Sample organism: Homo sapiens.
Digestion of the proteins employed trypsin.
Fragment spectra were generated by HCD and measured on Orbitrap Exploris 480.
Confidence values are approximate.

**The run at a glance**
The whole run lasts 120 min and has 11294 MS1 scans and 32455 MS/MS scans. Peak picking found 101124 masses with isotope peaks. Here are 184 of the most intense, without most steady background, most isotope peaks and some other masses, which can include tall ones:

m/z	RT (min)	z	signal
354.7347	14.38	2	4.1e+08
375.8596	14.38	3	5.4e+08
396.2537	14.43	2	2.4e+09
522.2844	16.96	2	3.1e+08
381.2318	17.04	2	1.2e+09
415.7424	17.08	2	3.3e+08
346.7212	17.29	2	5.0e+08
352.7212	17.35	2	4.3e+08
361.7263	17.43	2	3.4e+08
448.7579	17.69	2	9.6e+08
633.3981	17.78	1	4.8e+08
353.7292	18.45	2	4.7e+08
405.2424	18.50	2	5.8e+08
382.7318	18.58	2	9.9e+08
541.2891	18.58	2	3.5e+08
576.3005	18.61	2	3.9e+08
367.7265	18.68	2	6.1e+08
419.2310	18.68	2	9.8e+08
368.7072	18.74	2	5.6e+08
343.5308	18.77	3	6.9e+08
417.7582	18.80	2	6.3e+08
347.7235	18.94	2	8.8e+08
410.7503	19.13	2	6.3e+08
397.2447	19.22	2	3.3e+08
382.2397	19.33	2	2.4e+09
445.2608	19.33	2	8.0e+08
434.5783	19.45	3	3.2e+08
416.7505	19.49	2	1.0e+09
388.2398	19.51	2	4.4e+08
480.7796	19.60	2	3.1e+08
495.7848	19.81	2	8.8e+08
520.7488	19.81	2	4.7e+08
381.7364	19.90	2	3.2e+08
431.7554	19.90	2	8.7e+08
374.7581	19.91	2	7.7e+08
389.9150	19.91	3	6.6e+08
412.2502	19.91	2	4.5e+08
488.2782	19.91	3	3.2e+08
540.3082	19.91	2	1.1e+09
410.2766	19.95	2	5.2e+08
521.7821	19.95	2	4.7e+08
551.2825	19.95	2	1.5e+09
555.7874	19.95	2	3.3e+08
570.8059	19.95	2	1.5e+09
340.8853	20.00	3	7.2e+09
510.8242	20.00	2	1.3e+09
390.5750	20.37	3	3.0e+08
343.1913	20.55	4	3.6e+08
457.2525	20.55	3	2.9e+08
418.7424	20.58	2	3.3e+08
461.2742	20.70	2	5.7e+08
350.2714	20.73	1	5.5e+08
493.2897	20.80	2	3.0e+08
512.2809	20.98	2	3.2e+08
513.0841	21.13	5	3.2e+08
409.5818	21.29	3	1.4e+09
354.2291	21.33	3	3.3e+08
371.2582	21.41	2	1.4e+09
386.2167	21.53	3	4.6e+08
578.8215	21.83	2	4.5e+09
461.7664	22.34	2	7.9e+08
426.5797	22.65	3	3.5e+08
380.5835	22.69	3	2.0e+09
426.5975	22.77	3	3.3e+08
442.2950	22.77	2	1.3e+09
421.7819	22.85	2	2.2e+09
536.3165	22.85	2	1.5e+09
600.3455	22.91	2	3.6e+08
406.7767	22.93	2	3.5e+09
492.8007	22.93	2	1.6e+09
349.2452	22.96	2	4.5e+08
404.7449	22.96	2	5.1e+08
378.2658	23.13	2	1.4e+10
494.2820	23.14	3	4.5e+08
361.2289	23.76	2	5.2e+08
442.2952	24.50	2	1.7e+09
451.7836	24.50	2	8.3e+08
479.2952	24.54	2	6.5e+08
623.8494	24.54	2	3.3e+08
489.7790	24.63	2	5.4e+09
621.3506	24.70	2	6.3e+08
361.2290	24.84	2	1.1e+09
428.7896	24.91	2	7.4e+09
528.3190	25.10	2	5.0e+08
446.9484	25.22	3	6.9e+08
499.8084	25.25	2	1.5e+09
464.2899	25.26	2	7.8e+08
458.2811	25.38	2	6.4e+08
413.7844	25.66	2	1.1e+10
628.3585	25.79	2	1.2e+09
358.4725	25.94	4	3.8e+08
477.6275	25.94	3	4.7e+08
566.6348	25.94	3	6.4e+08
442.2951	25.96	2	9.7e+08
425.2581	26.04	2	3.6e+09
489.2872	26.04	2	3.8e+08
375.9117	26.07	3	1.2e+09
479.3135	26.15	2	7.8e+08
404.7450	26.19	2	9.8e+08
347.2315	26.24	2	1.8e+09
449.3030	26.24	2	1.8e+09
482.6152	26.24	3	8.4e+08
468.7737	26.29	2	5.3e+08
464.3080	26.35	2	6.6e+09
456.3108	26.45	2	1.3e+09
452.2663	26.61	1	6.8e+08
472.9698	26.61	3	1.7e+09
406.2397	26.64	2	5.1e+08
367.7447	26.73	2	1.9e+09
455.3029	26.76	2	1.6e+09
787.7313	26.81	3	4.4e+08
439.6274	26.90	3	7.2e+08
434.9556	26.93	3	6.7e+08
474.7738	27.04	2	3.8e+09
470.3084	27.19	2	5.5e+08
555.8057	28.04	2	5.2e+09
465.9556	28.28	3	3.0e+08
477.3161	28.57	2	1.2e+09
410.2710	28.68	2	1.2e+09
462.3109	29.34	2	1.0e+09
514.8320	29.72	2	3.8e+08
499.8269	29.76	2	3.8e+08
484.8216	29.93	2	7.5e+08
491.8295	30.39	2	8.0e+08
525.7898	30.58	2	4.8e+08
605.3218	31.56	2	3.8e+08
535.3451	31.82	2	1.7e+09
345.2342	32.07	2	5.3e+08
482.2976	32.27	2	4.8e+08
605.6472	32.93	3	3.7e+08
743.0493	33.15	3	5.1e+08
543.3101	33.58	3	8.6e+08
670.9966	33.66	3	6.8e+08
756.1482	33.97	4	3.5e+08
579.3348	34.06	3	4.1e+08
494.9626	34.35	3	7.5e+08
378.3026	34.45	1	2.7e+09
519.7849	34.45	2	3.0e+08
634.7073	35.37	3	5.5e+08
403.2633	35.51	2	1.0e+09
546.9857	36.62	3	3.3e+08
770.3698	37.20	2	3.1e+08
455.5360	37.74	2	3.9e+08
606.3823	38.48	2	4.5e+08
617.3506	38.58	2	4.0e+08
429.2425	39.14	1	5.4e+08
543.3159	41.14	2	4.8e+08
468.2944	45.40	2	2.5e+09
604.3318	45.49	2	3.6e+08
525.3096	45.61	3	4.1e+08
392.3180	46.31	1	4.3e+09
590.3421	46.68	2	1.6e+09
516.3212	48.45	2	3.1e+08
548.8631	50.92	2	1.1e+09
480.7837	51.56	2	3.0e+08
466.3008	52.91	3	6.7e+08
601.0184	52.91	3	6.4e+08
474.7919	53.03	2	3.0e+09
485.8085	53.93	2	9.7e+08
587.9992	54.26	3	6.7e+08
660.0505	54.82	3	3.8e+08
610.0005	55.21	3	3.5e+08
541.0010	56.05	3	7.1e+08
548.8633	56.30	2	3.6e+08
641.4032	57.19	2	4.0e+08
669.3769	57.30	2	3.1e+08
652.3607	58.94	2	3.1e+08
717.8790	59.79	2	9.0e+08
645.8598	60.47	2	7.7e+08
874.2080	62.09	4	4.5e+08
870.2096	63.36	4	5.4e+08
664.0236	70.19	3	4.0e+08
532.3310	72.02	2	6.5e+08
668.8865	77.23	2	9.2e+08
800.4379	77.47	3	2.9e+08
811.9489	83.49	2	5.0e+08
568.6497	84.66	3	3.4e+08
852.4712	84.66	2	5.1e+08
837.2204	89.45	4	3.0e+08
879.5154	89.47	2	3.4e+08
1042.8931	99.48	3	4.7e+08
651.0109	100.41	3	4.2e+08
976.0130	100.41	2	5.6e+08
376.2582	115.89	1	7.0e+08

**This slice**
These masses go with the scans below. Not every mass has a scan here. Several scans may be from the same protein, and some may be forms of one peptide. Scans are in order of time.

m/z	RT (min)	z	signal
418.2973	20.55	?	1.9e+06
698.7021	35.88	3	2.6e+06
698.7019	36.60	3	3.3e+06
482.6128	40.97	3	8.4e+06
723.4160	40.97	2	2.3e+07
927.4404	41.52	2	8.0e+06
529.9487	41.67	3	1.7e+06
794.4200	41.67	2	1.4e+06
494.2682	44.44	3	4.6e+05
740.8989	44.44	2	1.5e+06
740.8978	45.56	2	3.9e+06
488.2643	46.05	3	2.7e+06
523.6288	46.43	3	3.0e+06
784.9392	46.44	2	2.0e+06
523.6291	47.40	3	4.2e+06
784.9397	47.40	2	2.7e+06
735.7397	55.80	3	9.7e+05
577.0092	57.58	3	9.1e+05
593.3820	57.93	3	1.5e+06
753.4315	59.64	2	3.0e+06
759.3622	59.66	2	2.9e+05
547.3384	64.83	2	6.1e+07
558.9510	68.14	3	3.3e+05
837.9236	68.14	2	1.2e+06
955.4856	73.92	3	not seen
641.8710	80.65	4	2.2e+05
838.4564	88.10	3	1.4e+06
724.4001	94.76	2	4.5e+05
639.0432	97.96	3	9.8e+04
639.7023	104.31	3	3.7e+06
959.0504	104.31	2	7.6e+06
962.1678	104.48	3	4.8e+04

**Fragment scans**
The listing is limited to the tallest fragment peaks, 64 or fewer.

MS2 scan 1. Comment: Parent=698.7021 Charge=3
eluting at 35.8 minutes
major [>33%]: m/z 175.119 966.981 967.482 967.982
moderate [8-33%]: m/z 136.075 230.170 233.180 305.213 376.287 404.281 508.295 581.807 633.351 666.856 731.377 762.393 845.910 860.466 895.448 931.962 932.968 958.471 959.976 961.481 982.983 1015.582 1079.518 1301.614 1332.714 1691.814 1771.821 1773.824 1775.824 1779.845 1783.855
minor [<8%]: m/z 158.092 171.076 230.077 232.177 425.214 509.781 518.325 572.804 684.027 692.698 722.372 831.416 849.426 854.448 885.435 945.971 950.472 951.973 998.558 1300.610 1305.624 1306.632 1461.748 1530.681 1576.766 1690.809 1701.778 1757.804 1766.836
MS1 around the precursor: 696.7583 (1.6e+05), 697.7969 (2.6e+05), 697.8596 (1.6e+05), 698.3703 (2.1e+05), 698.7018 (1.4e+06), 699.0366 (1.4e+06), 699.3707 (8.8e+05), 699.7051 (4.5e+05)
Peak identities:
ion	m/z
y(1) +R	175.119
y(3) +SY	425.214
y(6) +GK[TMTpro]T	1015.582
y(6)(2+)	508.295
y(9) +STE	1332.714
y(9)(2+)	666.856
y(10) +E	1461.748
y(10)(2+)	731.377
y(11) +D	1576.766
y(12) +N	1690.809
y(12)(2+)	845.910
b(1) +[TMTpro]-V	404.281
b(2) +N	518.325
b(3) +D	633.351
b(4) +E	762.393
b(5) +S	849.426
b(6) +T	950.472
b(7) +E	1079.518
y(1)-NH3	158.092
y(6)-NH3	998.558
y(10)-H2O(2+)	722.372
b(5)-H2O	831.416
b(12)-NH3(2+)	951.973
a(1)	376.287
prec-H2O(3+)	692.698
Imm-Y	136.075
whole tag	305.213
y(12) isotope	1691.814
Hits:
* [TMTpro]-VNDESTEGK[TMTpro]TSYR | firm
From: Apolipoprotein B-100 (APOB, P04114)

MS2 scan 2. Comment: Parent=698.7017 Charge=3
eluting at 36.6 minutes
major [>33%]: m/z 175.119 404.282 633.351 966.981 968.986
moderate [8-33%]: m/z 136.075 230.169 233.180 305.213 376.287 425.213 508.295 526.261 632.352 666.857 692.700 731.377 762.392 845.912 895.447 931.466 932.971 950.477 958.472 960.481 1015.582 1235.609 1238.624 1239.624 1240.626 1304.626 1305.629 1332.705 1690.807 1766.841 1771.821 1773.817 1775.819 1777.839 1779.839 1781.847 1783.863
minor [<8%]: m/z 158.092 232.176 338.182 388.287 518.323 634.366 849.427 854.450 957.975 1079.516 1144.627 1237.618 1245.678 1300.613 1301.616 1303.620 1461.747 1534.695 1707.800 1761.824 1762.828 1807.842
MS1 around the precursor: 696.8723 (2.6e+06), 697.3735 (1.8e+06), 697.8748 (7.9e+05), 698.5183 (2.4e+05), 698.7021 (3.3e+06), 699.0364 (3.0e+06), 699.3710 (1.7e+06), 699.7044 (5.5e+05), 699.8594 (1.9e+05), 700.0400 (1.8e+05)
Same precursor as scan 1. Recurring here: scan 1's y(6), y(6)(2+), y(9), y(9)(2+), y(10), y(10)(2+), y(12) and y(12)(2+).
Peak identities:
ion	m/z
y(1) +R	175.119
y(2) +Y	338.182
y(3) +S	425.213
y(4) +T	526.261
y(6) +GK[TMTpro]	1015.582
y(6)(2+)	508.295
y(7) +E	1144.627
y(8) +T	1245.678
y(9) +S	1332.705
y(9)(2+)	666.857
y(10) +E	1461.747
y(10)(2+)	731.377
y(12) +ND	1690.807
y(12)(2+)	845.912
b(1) +[TMTpro]-V	404.282
b(2) +N	518.323
b(3) +D	633.351
b(4) +E	762.392
b(5) +S	849.427
b(6) +T	950.477
b(7) +E	1079.516
y(1)-NH3	158.092
a(1)	376.287
prec-H2O(3+)	692.700
Imm-Y	136.075
whole tag	305.213
Hits:
* [TMTpro]-VNDESTEGK[TMTpro]TSYR | firm
From: Apolipoprotein B-100 (APOB, P04114)

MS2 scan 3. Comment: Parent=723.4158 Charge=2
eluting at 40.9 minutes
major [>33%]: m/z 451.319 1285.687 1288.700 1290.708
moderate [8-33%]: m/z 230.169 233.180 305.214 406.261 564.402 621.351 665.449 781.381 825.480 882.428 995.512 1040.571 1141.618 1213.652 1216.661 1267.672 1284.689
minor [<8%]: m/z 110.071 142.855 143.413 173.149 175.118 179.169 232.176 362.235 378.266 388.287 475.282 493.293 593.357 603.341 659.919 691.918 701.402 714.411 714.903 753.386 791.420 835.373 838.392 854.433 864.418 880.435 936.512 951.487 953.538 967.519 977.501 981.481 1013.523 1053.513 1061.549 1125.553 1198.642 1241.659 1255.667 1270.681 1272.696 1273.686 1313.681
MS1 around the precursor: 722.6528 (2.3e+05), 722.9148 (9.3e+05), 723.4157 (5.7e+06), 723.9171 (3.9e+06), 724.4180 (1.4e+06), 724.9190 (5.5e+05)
Peak identities:
ion	m/z
y(1) +K[TMTpro]	451.319
y(2) +L	564.402
y(3) +T	665.449
y(4) +C[Carbamidomethyl]	825.480
y(5) +Q	953.538
y(6) +S	1040.571
b(1) +[TMTpro]-T	406.261
b(2) +S	493.293
b(3) +Q	621.351
b(4) +C[Carbamidomethyl]	781.381
b(5) +T	882.428
b(6) +L	995.512
y(5)-NH3	936.512
b(2)-H2O	475.282
b(3)-H2O	603.341
b(5)-H2O	864.418
b(6)-H2O	977.501
a(1)	378.266
a(3)	593.357
a(4)	753.386
a(5)	854.433
a(6)	967.519
prec-H2O(2+)	714.411
prec-NH3(2+)	714.903
whole tag	305.214
Hits:
* [TMTpro]-TSQC[Carbamidomethyl]TLK[TMTpro] | firm
From: Apolipoprotein B-100 (APOB, P04114)

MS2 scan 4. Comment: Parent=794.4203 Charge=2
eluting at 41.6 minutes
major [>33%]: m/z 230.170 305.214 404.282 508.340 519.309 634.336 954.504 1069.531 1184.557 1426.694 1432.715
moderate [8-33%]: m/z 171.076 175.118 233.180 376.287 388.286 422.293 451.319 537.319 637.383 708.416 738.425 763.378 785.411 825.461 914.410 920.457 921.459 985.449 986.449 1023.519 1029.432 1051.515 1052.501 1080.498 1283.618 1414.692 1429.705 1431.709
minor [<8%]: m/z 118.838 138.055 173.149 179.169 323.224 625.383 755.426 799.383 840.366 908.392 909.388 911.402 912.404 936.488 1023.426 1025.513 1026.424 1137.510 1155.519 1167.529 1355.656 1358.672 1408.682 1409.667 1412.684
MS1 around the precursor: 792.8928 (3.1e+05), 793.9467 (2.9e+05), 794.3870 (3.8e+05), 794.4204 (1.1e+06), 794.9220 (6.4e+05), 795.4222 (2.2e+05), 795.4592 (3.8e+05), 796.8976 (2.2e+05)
Peak identities:
ion	m/z
y(1) +K[TMTpro]	451.319
y(2) +G	508.340
y(3) +E	637.383
y(4) +T	738.425
y(5) +S	825.461
y(6) +E	954.504
y(7) +D	1069.531
y(8) +N[Deamidated]	1184.557
b(1) +[TMTpro]-V	404.282
b(2) +N[Deamidated]	519.309
b(3) +D	634.336
b(4) +E	763.378
b(7) +STE	1080.498
b(8) +G	1137.510
y(6)-H2O	936.488
y(7)-H2O	1051.515
y(7)-NH3	1052.501
y(8)-NH3	1167.529
a(1)	376.287
prec-H2O(2+)	785.411
whole tag	305.214
Hits:
* [TMTpro]-VN[Deamidated]DESTEGK[TMTpro] | firm
From: Apolipoprotein B-100 (APOB, P04114)

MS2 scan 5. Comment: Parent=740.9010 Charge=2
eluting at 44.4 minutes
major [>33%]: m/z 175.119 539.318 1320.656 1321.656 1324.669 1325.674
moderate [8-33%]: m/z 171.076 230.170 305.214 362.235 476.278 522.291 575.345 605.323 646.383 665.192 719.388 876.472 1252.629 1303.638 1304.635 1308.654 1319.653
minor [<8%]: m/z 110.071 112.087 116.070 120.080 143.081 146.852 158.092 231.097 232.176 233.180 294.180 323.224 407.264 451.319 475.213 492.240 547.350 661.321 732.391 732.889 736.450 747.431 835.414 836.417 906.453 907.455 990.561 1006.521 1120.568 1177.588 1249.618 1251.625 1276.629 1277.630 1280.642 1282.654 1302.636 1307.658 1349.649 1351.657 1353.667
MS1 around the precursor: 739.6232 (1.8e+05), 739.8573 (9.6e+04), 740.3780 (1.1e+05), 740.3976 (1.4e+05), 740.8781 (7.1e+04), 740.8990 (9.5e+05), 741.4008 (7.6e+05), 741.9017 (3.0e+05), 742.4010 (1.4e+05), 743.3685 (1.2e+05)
Peak identities:
ion	m/z
y(1) +R	175.119
y(4) +STE	492.240
y(5) +I	605.323
y(7) +TE	835.414
y(8) +A	906.453
b(1) +[TMTpro]-G	362.235
b(2) +N	476.278
b(3) +V	575.345
b(4) +A	646.383
b(5) +T	747.431
b(6) +E	876.472
y(1)-NH3	158.092
y(4)-NH3	475.213
a(3)	547.350
prec-NH3(2+)	732.391
Imm-R-NH3	112.087
whole tag	305.214
prec-NH3(2+) isotope	732.889
y(7) isotope	836.417
Hits:
* [TMTpro]-GNVATEISTER | firm
From: Apolipoprotein B-100 (APOB, P04114)

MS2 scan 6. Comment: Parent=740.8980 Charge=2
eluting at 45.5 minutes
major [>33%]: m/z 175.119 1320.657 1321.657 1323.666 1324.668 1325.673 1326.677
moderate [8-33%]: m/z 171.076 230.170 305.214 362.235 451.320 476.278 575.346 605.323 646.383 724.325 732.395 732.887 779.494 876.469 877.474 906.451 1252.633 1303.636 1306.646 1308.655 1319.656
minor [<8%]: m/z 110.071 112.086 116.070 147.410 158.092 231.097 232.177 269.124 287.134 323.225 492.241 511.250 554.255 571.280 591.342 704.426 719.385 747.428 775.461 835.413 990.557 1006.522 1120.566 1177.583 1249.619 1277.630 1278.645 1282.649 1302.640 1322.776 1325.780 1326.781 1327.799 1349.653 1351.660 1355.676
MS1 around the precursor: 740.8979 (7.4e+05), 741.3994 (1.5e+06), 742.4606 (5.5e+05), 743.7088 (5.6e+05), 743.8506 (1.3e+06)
Same precursor as scan 5. Shared peaks include that scan's b(4), b(5), b(6), y(1), y(4), y(5), y(7) and y(8).
Peak identities:
ion	m/z
y(1) +R	175.119
y(4) +STE	492.241
y(5) +I	605.323
y(7) +TE	835.413
y(8) +A	906.451
b(1) +[TMTpro]-G	362.235
b(2) +N	476.278
b(3) +V	575.346
b(4) +A	646.383
b(5) +T	747.428
b(6) +E	876.469
y(1)-NH3	158.092
y(2)-NH3	287.134
Imm-R-NH3	112.086
whole tag	305.214
b(6) isotope	877.474
Hits:
* [TMTpro]-GNVATEISTER | firm
From: Apolipoprotein B-100 (APOB, P04114)

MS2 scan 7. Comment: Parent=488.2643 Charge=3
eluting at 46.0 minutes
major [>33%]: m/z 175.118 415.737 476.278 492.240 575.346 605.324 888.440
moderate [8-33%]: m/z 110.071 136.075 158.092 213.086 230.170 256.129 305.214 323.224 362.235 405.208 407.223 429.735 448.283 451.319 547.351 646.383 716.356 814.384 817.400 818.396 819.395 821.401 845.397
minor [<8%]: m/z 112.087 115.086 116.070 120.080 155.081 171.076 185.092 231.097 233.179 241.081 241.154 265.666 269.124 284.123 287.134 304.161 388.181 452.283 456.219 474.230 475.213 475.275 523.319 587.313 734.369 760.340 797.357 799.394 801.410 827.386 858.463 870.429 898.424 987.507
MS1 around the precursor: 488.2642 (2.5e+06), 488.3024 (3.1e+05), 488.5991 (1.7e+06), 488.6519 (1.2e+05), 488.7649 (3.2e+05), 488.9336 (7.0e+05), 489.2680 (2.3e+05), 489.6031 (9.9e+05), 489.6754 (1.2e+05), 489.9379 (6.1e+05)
Against scan 6, this peptide measures about 18.01 Da lighter. The peaks in common include scan 6's b(1), b(2), b(3), b(4), y(1), y(4) and y(5). Shifted by that mass: that scan's b(6) to 858.463, y(7) to 817.400, y(8) to 888.440.
Peak identities:
ion	m/z
y(1) +R	175.118
y(2) +E	304.161
y(3) +T	405.208
y(4) +S	492.240
y(5) +I	605.324
y(6) +E	734.369
y(7) +T[Dehydrated]	817.400
y(8) +A	888.440
y(9) +V	987.507
b(1) +[TMTpro]-G	362.235
b(2) +N	476.278
b(3) +V	575.346
b(4) +A	646.383
b(6) +T[Dehydrated]E	858.463
y(1)-NH3	158.092
y(2)-NH3	287.134
y(3)-NH3	388.181
y(4)-H2O	474.230
y(4)-NH3	475.213
y(5)-H2O	587.313
y(6)-H2O	716.356
y(7)-H2O	799.394
y(8)-H2O	870.429
a(2)	448.283
a(3)	547.351
internal-AT[Dehydrated]	155.081
internal-T[Dehydrated]E-CO	185.092
internal-T[Dehydrated]E	213.086
internal-TE	231.097
internal-AT[Dehydrated]E	284.123
Imm-R-NH3	112.087
whole tag	305.214
Hits:
* [TMTpro]-GNVAT[Dehydrated]EISTER | fair
* [TMTpro]-GNVATE[Dehydrated]ISTER | speculative
From: Apolipoprotein B-100 (APOB, P04114)

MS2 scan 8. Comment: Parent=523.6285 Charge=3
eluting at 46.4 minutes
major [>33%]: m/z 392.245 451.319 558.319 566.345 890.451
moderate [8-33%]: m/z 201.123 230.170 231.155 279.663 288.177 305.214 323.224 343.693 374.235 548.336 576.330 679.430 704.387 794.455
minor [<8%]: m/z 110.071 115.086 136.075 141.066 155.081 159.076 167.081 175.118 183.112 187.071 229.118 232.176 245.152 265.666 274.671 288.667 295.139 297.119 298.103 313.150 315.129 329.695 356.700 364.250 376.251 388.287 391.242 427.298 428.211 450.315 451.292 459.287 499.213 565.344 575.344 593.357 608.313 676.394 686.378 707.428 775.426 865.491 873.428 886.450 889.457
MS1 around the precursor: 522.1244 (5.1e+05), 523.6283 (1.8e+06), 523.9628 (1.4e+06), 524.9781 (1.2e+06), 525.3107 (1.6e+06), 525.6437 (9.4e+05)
Peak identities:
ion	m/z
y(1) +K[TMTpro]	451.319
y(2) +N[Deamidated]	566.345
y(3) +I	679.430
y(4) +D	794.455
y(5) +A	865.491
b(1) +[TMTpro]-S	392.245
b(3) +PS	576.330
b(4) +Q	704.387
b(5) +A	775.426
b(6) +D	890.451
b(3)-H2O	558.319
b(4)-H2O	686.378
b(6)-NH3	873.428
a(1)	364.250
a(3)	548.336
a(4)	676.394
internal-AD-CO	159.076
internal-AD	187.071
internal-DI-CO	201.123
internal-DI	229.118
internal-PSQ-H2O	295.139
internal-PSQ	313.150
internal-QAD	315.129
internal-QADI	428.211
internal-PSQAD	499.213
whole tag	305.214
Hits:
* [TMTpro]-SPSQADIN[Deamidated]K[TMTpro] | firm
From: Apolipoprotein B-100 (APOB, P04114)

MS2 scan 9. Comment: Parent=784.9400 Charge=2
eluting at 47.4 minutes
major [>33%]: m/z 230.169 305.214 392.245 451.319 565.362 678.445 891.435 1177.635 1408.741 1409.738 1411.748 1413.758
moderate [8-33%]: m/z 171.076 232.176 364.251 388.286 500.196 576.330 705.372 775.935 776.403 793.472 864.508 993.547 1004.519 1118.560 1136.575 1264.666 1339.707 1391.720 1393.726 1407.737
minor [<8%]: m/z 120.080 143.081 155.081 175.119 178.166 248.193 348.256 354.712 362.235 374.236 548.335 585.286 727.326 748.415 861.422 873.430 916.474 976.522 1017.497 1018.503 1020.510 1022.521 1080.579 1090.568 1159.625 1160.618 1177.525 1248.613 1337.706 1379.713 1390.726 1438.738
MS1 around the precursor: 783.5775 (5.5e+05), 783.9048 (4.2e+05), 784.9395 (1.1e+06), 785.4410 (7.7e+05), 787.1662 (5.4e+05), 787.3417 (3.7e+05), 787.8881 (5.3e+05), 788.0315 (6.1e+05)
Same neutral mass as scan 8, at another charge. A modification may sit on another residue here, which would move the fragments between the two sites. The peaks in common include scan 8's b(1), b(3) and y(1).
Peak identities:
ion	m/z
y(1) +K[TMTpro]	451.319
y(2) +N	565.362
y(3) +I	678.445
y(4) +D	793.472
y(5) +A	864.508
y(6) +Q[Deamidated]	993.547
y(7) +S	1080.579
y(8) +P	1177.635
b(1) +[TMTpro]-S	392.245
b(3) +PS	576.330
b(4) +Q[Deamidated]	705.372
b(5) +A	776.403
b(6) +D	891.435
b(7) +I	1004.519
b(8) +N	1118.560
y(6)-NH3	976.522
y(8)-H2O	1159.625
y(8)-NH3	1160.618
b(6)-H2O	873.430
a(1)	364.251
a(3)	548.335
a(5)	748.415
a(8)	1090.568
prec-H2O(2+)	775.935
internal-PSQ[Deamidated]AD	500.196
whole tag	305.214
Hits:
* [TMTpro]-SPSQ[Deamidated]ADINK[TMTpro] | firm
From: Apolipoprotein B-100 (APOB, P04114)

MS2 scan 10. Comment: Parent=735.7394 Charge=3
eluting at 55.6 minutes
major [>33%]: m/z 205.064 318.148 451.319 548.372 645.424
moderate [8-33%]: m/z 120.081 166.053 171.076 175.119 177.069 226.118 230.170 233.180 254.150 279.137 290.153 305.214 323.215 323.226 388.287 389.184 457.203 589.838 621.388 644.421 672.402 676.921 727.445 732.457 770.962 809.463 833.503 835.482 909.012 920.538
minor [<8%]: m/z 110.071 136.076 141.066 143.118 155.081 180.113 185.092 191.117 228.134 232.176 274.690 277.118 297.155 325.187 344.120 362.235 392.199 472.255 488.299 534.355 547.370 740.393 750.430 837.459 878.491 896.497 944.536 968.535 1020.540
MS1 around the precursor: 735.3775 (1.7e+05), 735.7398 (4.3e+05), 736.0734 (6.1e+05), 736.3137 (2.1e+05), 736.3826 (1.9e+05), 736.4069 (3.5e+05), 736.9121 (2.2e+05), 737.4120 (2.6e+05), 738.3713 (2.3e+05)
Peak identities:
ion	m/z
y(1) +K[TMTpro]	451.319
y(2) +P	548.372
y(2)(2+)	274.690
y(3) +P	645.424
y(3)(2+)	323.215
y(4) +S	732.457
y(5) +T	833.503
y(6) +S	920.538
y(7)(2+) +K[TMTpro]	676.921
y(8)(2+) +T	727.445
y(9)(2+) +S	770.962
y(10)(2+) +E	835.482
y(11)(2+) +F	909.012
y(12)(2+) +A	944.536
b(2) +M[Oxidation]G	205.064
b(3) +L	318.148
b(4) +A	389.184
b(2)-CH4SO	141.066
b(3)-CH4SO	254.150
b(4)-CH4SO	325.187
b(5)-CH4SO	472.255
a(2)	177.069
a(3)	290.153
internal-SP	185.092
internal-FE	277.118
internal-TK[TMTpro]	534.355
internal-STK[TMTpro]	621.388
internal-ESTK[TMTpro]	750.430
Imm-F	120.081
whole tag	305.214
Hits:
* M[Oxidation]GLAFESTK[TMTpro]STSPPK[TMTpro] | firm
From: Apolipoprotein B-100 (APOB, P04114)

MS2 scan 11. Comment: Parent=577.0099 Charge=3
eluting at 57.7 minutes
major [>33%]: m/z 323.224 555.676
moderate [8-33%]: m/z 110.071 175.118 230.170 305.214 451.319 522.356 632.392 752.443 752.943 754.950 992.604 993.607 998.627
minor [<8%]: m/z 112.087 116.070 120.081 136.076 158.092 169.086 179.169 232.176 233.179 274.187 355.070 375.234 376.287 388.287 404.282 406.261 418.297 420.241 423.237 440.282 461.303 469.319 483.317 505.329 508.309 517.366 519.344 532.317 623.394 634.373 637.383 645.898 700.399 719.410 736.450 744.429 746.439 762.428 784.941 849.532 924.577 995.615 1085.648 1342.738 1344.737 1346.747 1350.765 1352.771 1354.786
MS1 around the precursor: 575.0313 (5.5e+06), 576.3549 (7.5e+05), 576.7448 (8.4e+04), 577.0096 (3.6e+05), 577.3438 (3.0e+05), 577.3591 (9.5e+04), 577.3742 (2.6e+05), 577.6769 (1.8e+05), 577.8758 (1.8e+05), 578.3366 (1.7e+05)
Peak identities:
ion	m/z
y(1) +R	175.118
y(2) +V	274.187
y(3) +T	375.234
b(1) +[TMTpro]-D	420.241
b(3)(2+) +LK[TMTpro]	483.317
b(6) +M[Oxidation]LE	1354.786
y(1)-NH3	158.092
y(6)-CH4SO	700.399
b(7)-H2O(2+)	719.410
a(2)	505.329
prec-CH4SO(3+)	555.676
Imm-R-NH3	112.087
whole tag	305.214
Hits:
* [TMTpro]-DLK[TMTpro]M[Oxidation]LETVR | good
From: Apolipoprotein B-100 (APOB, P04114)

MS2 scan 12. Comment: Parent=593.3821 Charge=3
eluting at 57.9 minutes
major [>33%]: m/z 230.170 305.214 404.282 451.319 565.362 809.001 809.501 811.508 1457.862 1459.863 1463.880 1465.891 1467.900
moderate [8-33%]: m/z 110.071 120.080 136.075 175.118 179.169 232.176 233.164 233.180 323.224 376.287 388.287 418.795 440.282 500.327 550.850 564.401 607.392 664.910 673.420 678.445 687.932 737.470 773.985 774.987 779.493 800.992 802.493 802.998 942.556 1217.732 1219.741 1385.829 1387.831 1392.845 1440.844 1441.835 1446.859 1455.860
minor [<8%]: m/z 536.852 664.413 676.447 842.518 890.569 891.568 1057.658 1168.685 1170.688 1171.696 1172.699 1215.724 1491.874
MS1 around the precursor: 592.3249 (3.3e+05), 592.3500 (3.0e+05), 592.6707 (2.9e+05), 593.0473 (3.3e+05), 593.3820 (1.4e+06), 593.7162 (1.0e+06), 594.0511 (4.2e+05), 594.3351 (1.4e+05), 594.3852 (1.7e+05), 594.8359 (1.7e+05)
Peak identities:
ion	m/z
y(1) +K[TMTpro]	451.319
y(2) +N	565.362
y(3) +L	678.445
y(4) +T	779.493
y(5) +Y	942.556
y(6)(2+) +K[TMTpro]	687.932
b(1) +[TMTpro]-V	404.282
b(2)(2+) +K[TMTpro]	418.795
b(3)(2+) +Y	500.327
b(4)(2+) +T	550.850
b(5)(2+) +L	607.392
b(6)(2+) +N	664.413
a(1)	376.287
Imm-Y	136.075
whole tag	305.214
b(6)(2+) isotope	664.910
Hits:
* [TMTpro]-VK[TMTpro]YTLNK[TMTpro] | firm
From: Apolipoprotein B-100 (APOB, P04114)

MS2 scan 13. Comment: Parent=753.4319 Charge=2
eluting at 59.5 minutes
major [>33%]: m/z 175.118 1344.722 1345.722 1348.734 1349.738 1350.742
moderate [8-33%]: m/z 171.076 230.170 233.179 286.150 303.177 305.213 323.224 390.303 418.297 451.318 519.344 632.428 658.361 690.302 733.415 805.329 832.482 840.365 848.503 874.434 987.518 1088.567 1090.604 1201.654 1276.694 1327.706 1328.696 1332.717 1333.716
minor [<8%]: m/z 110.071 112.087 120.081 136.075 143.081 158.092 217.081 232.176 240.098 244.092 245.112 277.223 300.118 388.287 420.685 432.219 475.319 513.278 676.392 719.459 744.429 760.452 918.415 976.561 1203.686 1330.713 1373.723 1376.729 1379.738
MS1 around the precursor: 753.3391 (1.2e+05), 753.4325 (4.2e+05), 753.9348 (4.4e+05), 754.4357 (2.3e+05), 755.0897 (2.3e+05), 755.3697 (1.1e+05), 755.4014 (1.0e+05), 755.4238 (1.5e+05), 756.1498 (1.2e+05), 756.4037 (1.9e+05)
Peak identities:
ion	m/z
y(1) +R	175.118
y(2) +Q	303.177
y(5) +QNI	658.361
y(7) +SE	874.434
y(8) +I	987.518
y(9) +T	1088.567
b(1) +[TMTpro]-L	418.297
b(2) +T	519.344
b(3) +I	632.428
b(4) +S	719.459
b(5) +E	848.503
b(6) +Q	976.561
b(7) +N	1090.604
b(8) +I	1203.686
y(1)-NH3	158.092
y(2)-NH3	286.150
y(4)-NH3	513.278
a(1)	390.303
prec-H2O(2+)	744.429
Imm-R-NH3	112.087
whole tag	305.213
Hits:
* [TMTpro]-LTISEQNIQR | firm
From: Apolipoprotein B-100 (APOB, P04114)

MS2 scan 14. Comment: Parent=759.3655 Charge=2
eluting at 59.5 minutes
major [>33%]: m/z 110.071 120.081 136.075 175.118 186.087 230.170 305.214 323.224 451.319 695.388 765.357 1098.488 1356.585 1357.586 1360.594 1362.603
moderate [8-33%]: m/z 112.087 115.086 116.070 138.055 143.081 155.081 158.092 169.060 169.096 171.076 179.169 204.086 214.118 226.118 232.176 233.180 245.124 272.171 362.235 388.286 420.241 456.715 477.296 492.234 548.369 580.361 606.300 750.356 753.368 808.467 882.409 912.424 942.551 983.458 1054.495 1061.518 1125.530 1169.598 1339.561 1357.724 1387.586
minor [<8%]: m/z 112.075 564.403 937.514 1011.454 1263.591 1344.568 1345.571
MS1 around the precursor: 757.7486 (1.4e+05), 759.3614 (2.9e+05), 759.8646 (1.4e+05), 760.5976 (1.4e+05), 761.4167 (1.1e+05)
Peak identities:
ion	m/z
y(1) +R	175.118
y(6)	606.300
y(7) +F	753.368
y(8) +E	882.409
y(9) +E	1011.454
y(10) +S	1098.488
b(1) +[TMTpro]-N[Deamidated]	420.241
b(4) +SEE	765.357
b(5) +F	912.424
b(6) +A	983.458
b(7) +A	1054.495
b(8) +A	1125.530
y(1)-NH3	158.092
y(2)-NH3	245.124
prec-H2O(2+)	750.356
internal-AAA	214.118
Imm-R-NH3	112.087
Imm-F	120.081
whole tag	305.214
Hits:
* [TMTpro]-N[Deamidated]SEEFAAAMSR | firm
From: Apolipoprotein B-100 (APOB, P04114)

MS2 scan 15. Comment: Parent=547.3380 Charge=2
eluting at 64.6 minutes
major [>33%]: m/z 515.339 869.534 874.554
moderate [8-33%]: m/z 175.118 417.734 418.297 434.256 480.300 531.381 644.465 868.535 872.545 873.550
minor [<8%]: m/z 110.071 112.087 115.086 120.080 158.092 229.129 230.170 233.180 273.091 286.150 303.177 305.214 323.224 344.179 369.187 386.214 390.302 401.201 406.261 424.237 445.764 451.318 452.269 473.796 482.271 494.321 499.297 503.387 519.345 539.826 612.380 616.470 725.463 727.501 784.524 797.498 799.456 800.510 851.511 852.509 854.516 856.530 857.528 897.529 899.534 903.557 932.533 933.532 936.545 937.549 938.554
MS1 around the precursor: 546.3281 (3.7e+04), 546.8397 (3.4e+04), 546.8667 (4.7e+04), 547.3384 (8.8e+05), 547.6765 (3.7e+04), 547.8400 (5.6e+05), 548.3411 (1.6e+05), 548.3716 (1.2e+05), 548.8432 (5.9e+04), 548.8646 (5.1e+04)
Peak identities:
ion	m/z
y(1) +R	175.118
y(3) +GA	303.177
b(1) +[TMTpro]-L	418.297
b(2) +L	531.381
b(3) +L	644.465
y(1)-NH3	158.092
y(2)-NH3	229.129
y(3)-NH3	286.150
y(4)-CH4SO	386.214
y(5)-CH4SO	499.297
y(6)-CH4SO	612.380
b(4)-CH4SO	727.501
b(5)-CH4SO	784.524
a(1)	390.302
a(2)	503.387
a(3)	616.470
prec-CH4SO(2+)	515.339
Imm-R-NH3	112.087
whole tag	305.214
Hits:
* [TMTpro]-LLLM[Oxidation]GAR | good
From: Apolipoprotein B-100 (APOB, P04114)

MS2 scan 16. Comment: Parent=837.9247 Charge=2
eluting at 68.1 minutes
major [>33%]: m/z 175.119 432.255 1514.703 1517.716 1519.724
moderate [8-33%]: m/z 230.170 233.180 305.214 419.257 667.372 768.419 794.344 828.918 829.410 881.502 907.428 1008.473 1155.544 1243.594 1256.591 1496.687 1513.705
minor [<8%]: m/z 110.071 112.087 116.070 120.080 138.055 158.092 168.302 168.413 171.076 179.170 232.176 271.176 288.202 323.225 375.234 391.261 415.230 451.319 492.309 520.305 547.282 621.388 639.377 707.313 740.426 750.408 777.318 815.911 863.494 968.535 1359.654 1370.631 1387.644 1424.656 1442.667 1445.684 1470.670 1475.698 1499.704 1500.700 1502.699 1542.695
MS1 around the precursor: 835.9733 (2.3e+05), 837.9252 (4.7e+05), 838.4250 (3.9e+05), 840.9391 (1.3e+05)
Peak identities:
ion	m/z
y(1) +R	175.119
y(2) +L	288.202
y(3) +S	375.234
y(4) +G	432.255
y(5) +D	547.282
y(6) +C[Carbamidomethyl]	707.313
y(7) +S	794.344
y(8) +L	907.428
y(9) +T	1008.473
y(10) +F	1155.544
y(11) +T	1256.591
b(1) +[TMTpro]-N	419.257
b(2) +T	520.305
b(3) +F	667.372
b(4) +T	768.419
b(5) +L	881.502
b(6) +S	968.535
b(8) +C[Carbamidomethyl]D	1243.594
b(10) +GS	1387.644
y(1)-NH3	158.092
y(2)-NH3	271.176
y(4)-NH3	415.230
y(7)-NH3	777.318
b(4)-H2O	750.408
b(5)-H2O	863.494
a(1)	391.261
a(2)	492.309
a(3)	639.377
a(4)	740.426
a(10)	1359.654
prec-H2O(2+)	828.918
prec-NH3(2+)	829.410
Imm-R-NH3	112.087
Imm-F	120.080
whole tag	305.214
Hits:
* [TMTpro]-NTFTLSC[Carbamidomethyl]DGSLR | firm
From: Apolipoprotein B-100 (APOB, P04114)

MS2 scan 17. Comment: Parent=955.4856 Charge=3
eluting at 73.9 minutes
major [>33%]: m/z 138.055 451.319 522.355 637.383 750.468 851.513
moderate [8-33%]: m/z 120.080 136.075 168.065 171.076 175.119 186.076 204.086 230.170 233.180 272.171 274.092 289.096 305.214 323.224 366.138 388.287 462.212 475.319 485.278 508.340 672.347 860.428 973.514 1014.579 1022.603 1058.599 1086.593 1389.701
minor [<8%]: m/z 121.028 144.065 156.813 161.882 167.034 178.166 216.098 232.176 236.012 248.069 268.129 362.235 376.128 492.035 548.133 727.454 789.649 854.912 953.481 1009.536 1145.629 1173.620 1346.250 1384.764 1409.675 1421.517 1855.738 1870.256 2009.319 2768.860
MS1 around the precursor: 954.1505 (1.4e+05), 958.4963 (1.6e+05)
Peak identities:
ion	m/z
y(1) +K[TMTpro]	451.319
y(2) +A	522.355
y(3) +D	637.383
y(4) +L	750.468
y(5) +T	851.513
y(6) +Y	1014.579
y(9) +SC[Carbamidomethyl]Q	1389.701
b(4)	462.212
b(6) +PL	672.347
b(8) +ST	860.428
b(9) +L	973.514
b(10) +I	1086.593
b(11) +S	1173.620
b(10)-CH4SO	1022.603
a(10)	1058.599
a(11)	1145.629
internal-QSC[Carbamidomethyl]	376.128
Imm-Y	136.075
whole tag	305.214
Hits:
* GM[Oxidation]TRPLSTLISSSQSC[Carbamidomethyl]QYTLDAK[TMTpro] | good
From: Apolipoprotein B-100 (APOB, P04114)

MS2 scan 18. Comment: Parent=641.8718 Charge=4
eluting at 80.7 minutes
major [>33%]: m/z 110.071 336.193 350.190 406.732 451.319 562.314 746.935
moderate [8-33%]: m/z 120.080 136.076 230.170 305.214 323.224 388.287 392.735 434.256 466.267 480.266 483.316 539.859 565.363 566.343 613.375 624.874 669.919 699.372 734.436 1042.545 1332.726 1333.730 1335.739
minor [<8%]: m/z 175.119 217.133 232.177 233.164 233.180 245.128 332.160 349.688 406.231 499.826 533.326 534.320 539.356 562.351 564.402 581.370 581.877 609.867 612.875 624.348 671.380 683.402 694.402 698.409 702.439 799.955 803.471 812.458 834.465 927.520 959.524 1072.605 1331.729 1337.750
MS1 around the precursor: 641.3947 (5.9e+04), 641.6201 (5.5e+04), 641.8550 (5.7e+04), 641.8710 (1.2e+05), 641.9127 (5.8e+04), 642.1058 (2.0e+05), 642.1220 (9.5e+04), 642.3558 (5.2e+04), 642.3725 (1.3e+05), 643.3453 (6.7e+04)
Peak identities:
ion	m/z
y(1) +K[TMTpro]	451.319
y(2) +N[Deamidated]	566.343
y(3)(2+) +K[TMTpro]	499.826
y(5)(2+) +SY	624.874
y(6)(2+) +F	698.409
y(7)(2+) +P	746.935
y(8)(2+) +L	803.471
b(1) +[TMTpro]-E	434.256
b(2) +Q	562.314
b(3) +H	699.372
b(3)(2+)	350.190
b(4) +L	812.458
b(4)(2+)	406.732
b(5) +F	959.524
b(5)(2+)	480.266
b(6) +L	1072.605
a(2)	534.320
a(3)	671.380
internal-PF-CO	217.133
internal-PF	245.128
internal-PFS	332.160
internal-SYK[TMTpro]	683.402
internal-PFSYK[TMTpro]	927.520
internal-PFSYK[TMTpro]N[Deamidated]	1042.545
Imm-H	110.071
Imm-F	120.080
Imm-Y	136.076
whole tag	305.214
Hits:
* [TMTpro]-EQHLFLPFSYK[TMTpro]N[Deamidated]K[TMTpro] | firm
From: Apolipoprotein B-100 (APOB, P04114)

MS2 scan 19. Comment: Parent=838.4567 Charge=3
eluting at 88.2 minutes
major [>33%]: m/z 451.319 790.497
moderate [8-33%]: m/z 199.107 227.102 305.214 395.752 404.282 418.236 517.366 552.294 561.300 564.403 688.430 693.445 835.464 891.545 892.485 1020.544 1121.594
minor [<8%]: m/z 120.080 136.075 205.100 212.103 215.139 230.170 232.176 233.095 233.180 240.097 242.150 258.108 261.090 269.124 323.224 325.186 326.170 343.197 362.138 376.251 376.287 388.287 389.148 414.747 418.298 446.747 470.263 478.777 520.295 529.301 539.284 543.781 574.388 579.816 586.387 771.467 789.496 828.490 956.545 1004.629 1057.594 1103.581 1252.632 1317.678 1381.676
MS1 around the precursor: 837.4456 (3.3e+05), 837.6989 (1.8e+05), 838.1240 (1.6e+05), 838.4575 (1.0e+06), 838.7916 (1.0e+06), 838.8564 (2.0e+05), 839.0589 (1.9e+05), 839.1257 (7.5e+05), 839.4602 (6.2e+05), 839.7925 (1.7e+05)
Peak identities:
ion	m/z
y(1) +K[TMTpro]	451.319
y(2) +L	564.403
y(3) +E	693.445
y(4) +P	790.497
y(4)(2+)	395.752
y(5) +T	891.545
y(6) +L	1004.629
b(1) +[TMTpro]-V	404.282
b(2) +I	517.366
b(3) +G	574.388
b(4) +N	688.430
b(5) +M[Oxidation]	835.464
b(6) +G	892.485
b(7) +Q	1020.544
b(8) +T	1121.594
b(9) +M	1252.632
b(10) +E	1381.676
b(5)-CH4SO	771.467
b(6)-CH4SO	828.490
b(7)-CH4SO	956.545
b(8)-CH4SO	1057.594
b(8)-H2O	1103.581
b(10)-CH4SO	1317.678
a(1)	376.287
internal-TP	199.107
internal-TM-CO	205.100
internal-LT	215.139
internal-PE	227.102
internal-TM	233.095
internal-EQ-H2O	240.097
internal-QL	242.150
internal-EQ	258.108
internal-ME	261.090
internal-QLT-H2O	325.186
internal-QLT	343.197
internal-TME	362.138
internal-MEQ	389.148
whole tag	305.214
Hits:
* [TMTpro]-VIGNM[Oxidation]GQTMEQLTPELK[TMTpro] | firm
From: Apolipoprotein B-100 (APOB, P04114)

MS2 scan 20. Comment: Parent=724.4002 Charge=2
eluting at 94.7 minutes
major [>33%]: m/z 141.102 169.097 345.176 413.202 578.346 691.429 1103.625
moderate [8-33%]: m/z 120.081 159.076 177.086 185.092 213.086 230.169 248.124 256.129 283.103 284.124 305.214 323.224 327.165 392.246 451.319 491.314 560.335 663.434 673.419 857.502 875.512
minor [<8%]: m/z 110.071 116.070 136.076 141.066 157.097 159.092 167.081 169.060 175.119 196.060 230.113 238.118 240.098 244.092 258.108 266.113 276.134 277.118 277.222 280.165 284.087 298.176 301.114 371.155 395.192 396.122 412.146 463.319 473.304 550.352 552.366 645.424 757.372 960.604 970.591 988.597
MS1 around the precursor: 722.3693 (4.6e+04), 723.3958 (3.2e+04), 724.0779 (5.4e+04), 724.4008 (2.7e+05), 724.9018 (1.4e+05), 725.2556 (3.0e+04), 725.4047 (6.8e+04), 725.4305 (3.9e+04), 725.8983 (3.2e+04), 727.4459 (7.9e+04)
Peak identities:
ion	m/z
y(2) +SA	177.086
y(3) +A	248.124
y(4) +P	345.176
y(8)	757.372
b(1) +[TMTpro]-S	392.246
b(2) +V	491.314
b(3) +S	578.346
b(4) +L	691.429
b(6) +PS	875.512
b(7) +L	988.597
b(8) +D	1103.625
y(2)-H2O	159.076
y(3)-H2O	230.113
y(4)-H2O	327.165
b(2)-H2O	473.304
b(3)-H2O	560.335
b(4)-H2O	673.419
b(6)-H2O	857.502
b(7)-H2O	970.591
a(2)	463.319
a(3)	550.352
a(4)	663.434
a(7)	960.604
internal-PA-CO	141.102
internal-PS-CO	157.097
internal-PS-H2O	167.081
internal-PA	169.097
internal-PS	185.092
internal-DP	213.086
internal-PAS-H2O	238.118
internal-PAS	256.129
internal-SLP-H2O	280.165
internal-DPA	284.124
internal-SLP	298.176
internal-DPAS	371.155
internal-PSLD	413.202
whole tag	305.214
Hits:
* [TMTpro]-SVSLPSLDPASA | firm
From: Apolipoprotein B-100 (APOB, P04114)

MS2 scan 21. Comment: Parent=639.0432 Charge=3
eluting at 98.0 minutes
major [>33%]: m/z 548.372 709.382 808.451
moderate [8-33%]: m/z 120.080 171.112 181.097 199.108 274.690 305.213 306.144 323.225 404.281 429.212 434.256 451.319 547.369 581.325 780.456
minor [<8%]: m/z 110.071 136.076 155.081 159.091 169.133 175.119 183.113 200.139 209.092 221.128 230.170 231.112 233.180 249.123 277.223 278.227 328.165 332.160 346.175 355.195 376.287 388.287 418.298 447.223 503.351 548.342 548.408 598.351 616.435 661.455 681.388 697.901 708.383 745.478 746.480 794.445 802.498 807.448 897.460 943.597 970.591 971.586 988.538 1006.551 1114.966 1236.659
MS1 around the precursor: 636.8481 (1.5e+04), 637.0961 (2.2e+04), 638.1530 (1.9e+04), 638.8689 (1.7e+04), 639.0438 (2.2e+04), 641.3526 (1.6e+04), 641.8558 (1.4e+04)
Peak identities:
ion	m/z
y(1) +K[TMTpro]	451.319
y(2) +P	548.372
y(2)(2+)	274.690
y(3) +I	661.455
b(1) +[TMTpro]-E	434.256
b(2) +F	581.325
b(3) +Q	709.382
b(4) +V	808.451
b(6) +PT	1006.551
y(4)-NH3	745.478
b(6)-H2O	988.538
b(8)-H2O	1236.659
a(3)	681.388
a(4)	780.456
internal-PT-CO	171.112
internal-PT-H2O	181.097
internal-PT	199.108
internal-TF-CO	221.128
internal-TF-H2O	231.112
internal-TF	249.123
internal-PTF-H2O	328.165
internal-PTF	346.175
internal-PTFT	447.223
Imm-F	120.080
whole tag	305.213
Hits:
* [TMTpro]-EFQVPTFTIPK[TMTpro] | firm
From: Apolipoprotein B-100 (APOB, P04114)

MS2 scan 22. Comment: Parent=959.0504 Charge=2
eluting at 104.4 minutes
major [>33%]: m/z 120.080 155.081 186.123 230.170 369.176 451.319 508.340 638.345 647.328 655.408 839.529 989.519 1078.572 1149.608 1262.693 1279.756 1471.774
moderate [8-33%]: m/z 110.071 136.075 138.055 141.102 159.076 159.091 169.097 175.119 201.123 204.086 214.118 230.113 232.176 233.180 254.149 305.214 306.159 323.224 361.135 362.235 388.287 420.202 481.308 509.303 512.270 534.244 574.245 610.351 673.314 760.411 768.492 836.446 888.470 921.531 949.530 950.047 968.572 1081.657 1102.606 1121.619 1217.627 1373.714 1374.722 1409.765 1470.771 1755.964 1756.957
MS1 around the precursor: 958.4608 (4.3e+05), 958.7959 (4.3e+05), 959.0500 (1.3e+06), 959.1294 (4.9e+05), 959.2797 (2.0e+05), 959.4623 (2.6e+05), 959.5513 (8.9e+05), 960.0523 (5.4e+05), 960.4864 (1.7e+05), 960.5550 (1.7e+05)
Peak identities:
ion	m/z
y(1) +K[TMTpro]	451.319
y(2) +G	508.340
y(3) +F	655.408
y(4) +L	768.492
y(5) +A	839.529
y(6) +E	968.572
y(7) +L	1081.657
y(9) +PT	1279.756
b(1) +[TMTpro]-G	362.235
b(2) +F	509.303
b(3) +E	638.345
b(5) +PT	836.446
b(6) +L	949.530
b(7) +E	1078.572
b(8) +A	1149.608
b(9) +L	1262.693
b(10) +F	1409.765
a(2)	481.308
a(3)	610.351
a(6)	921.531
a(8)	1121.619
prec-H2O(2+)	950.047
internal-PTLEA	512.270
Imm-F	120.080
whole tag	305.214
Hits:
* [TMTpro]-GFEPTLEALFGK[TMTpro] | firm
From: Apolipoprotein B-100 (APOB, P04114)

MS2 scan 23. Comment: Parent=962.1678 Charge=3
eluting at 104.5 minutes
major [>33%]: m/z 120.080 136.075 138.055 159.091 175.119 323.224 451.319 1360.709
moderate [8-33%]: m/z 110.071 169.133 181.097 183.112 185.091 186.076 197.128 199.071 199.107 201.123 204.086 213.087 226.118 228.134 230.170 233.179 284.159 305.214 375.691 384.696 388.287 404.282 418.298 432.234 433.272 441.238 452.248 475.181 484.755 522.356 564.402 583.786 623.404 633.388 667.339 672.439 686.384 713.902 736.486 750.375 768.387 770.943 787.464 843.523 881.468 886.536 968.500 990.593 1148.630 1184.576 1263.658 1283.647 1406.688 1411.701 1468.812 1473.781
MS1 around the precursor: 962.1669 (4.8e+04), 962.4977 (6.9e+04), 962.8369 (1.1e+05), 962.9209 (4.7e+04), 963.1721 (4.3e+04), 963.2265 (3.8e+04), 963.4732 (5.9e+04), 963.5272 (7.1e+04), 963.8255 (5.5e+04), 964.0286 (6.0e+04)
Peak identities:
ion	m/z
y(1) +R	175.119
y(6)	672.439
y(7) +D	787.464
y(8) +V	886.536
y(10) +FD	1148.630
y(11) +D	1263.658
y(12) +P	1360.709
y(13) +I	1473.781
b(1) +[TMTpro]-Q	433.272
b(3) +SM[Oxidation]	667.339
b(4) +T	768.387
b(5) +L	881.468
b(6) +S	968.500
b(8) +SE	1184.576
b(9) +V	1283.647
b(10) +Q	1411.701
b(4)-H2O	750.375
internal-PDFD	475.181
Imm-F	120.080
whole tag	305.214
Hits:
* [TMTpro]-QSM[Oxidation]TLSSEVQIPDFDVDLGTILR | firm
From: Apolipoprotein B-100 (APOB, P04114)

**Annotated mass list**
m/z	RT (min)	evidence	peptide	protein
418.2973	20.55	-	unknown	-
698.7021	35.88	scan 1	[TMTpro]-VNDESTEGK[TMTpro]TSYR	APOB
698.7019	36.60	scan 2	[TMTpro]-VNDESTEGK[TMTpro]TSYR	APOB
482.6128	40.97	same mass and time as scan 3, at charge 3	[TMTpro]-TSQC[Carbamidomethyl]TLK[TMTpro]	APOB
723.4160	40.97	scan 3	[TMTpro]-TSQC[Carbamidomethyl]TLK[TMTpro]	APOB
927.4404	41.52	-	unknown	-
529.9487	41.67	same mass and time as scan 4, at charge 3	[TMTpro]-VN[Deamidated]DESTEGK[TMTpro]	APOB
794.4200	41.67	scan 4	[TMTpro]-VN[Deamidated]DESTEGK[TMTpro]	APOB
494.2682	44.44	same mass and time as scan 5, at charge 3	[TMTpro]-GNVATEISTER	APOB
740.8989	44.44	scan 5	[TMTpro]-GNVATEISTER	APOB
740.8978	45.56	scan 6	[TMTpro]-GNVATEISTER	APOB
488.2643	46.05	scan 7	[TMTpro]-GNVAT[Dehydrated]EISTER (site uncertain)	APOB
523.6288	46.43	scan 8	[TMTpro]-SPSQADIN[Deamidated]K[TMTpro]	APOB
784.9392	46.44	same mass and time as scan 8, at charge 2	[TMTpro]-SPSQADIN[Deamidated]K[TMTpro]	APOB
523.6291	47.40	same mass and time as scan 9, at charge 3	[TMTpro]-SPSQ[Deamidated]ADINK[TMTpro]	APOB
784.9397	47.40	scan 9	[TMTpro]-SPSQ[Deamidated]ADINK[TMTpro]	APOB
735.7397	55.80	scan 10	M[Oxidation]GLAFESTK[TMTpro]STSPPK[TMTpro]	APOB
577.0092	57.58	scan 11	[TMTpro]-DLK[TMTpro]M[Oxidation]LETVR	APOB
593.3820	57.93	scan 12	[TMTpro]-VK[TMTpro]YTLNK[TMTpro]	APOB
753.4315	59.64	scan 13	[TMTpro]-LTISEQNIQR	APOB
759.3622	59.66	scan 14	[TMTpro]-N[Deamidated]SEEFAAAMSR	APOB
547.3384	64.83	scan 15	[TMTpro]-LLLM[Oxidation]GAR	APOB
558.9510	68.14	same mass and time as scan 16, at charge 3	[TMTpro]-NTFTLSC[Carbamidomethyl]DGSLR	APOB
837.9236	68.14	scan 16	[TMTpro]-NTFTLSC[Carbamidomethyl]DGSLR	APOB
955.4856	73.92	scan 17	GM[Oxidation]TRPLSTLISSSQSC[Carbamidomethyl]QYTLDAK[TMTpro]	APOB
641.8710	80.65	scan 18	[TMTpro]-EQHLFLPFSYK[TMTpro]N[Deamidated]K[TMTpro]	APOB
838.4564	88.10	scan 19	[TMTpro]-VIGNM[Oxidation]GQTMEQLTPELK[TMTpro]	APOB
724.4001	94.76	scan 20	[TMTpro]-SVSLPSLDPASA	APOB
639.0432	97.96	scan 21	[TMTpro]-EFQVPTFTIPK[TMTpro]	APOB
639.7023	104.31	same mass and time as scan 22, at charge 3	[TMTpro]-GFEPTLEALFGK[TMTpro]	APOB
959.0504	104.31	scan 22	[TMTpro]-GFEPTLEALFGK[TMTpro]	APOB
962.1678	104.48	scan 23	[TMTpro]-QSM[Oxidation]TLSSEVQIPDFDVDLGTILR	APOB

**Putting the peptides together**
- Scans 1, 2, 3, 4, 5, 6, 7, 8, 9, 10, 11, 12, 13, 14, 15, 16, 17, 18, 19, 20, 21, 22 and 23: 19 peptides of Apolipoprotein B-100 (APOB, P04114). These scans cover residues 94-100, 118-128, 197-207, 230-252, 263-275, 306-320, 335-344, 491-507, 568-576, 642-653, 696-707, 798-804, 1056-1091, 1285-1291, 1309-1317, 1334-1344 and 1416-1427 of its 4563 residues.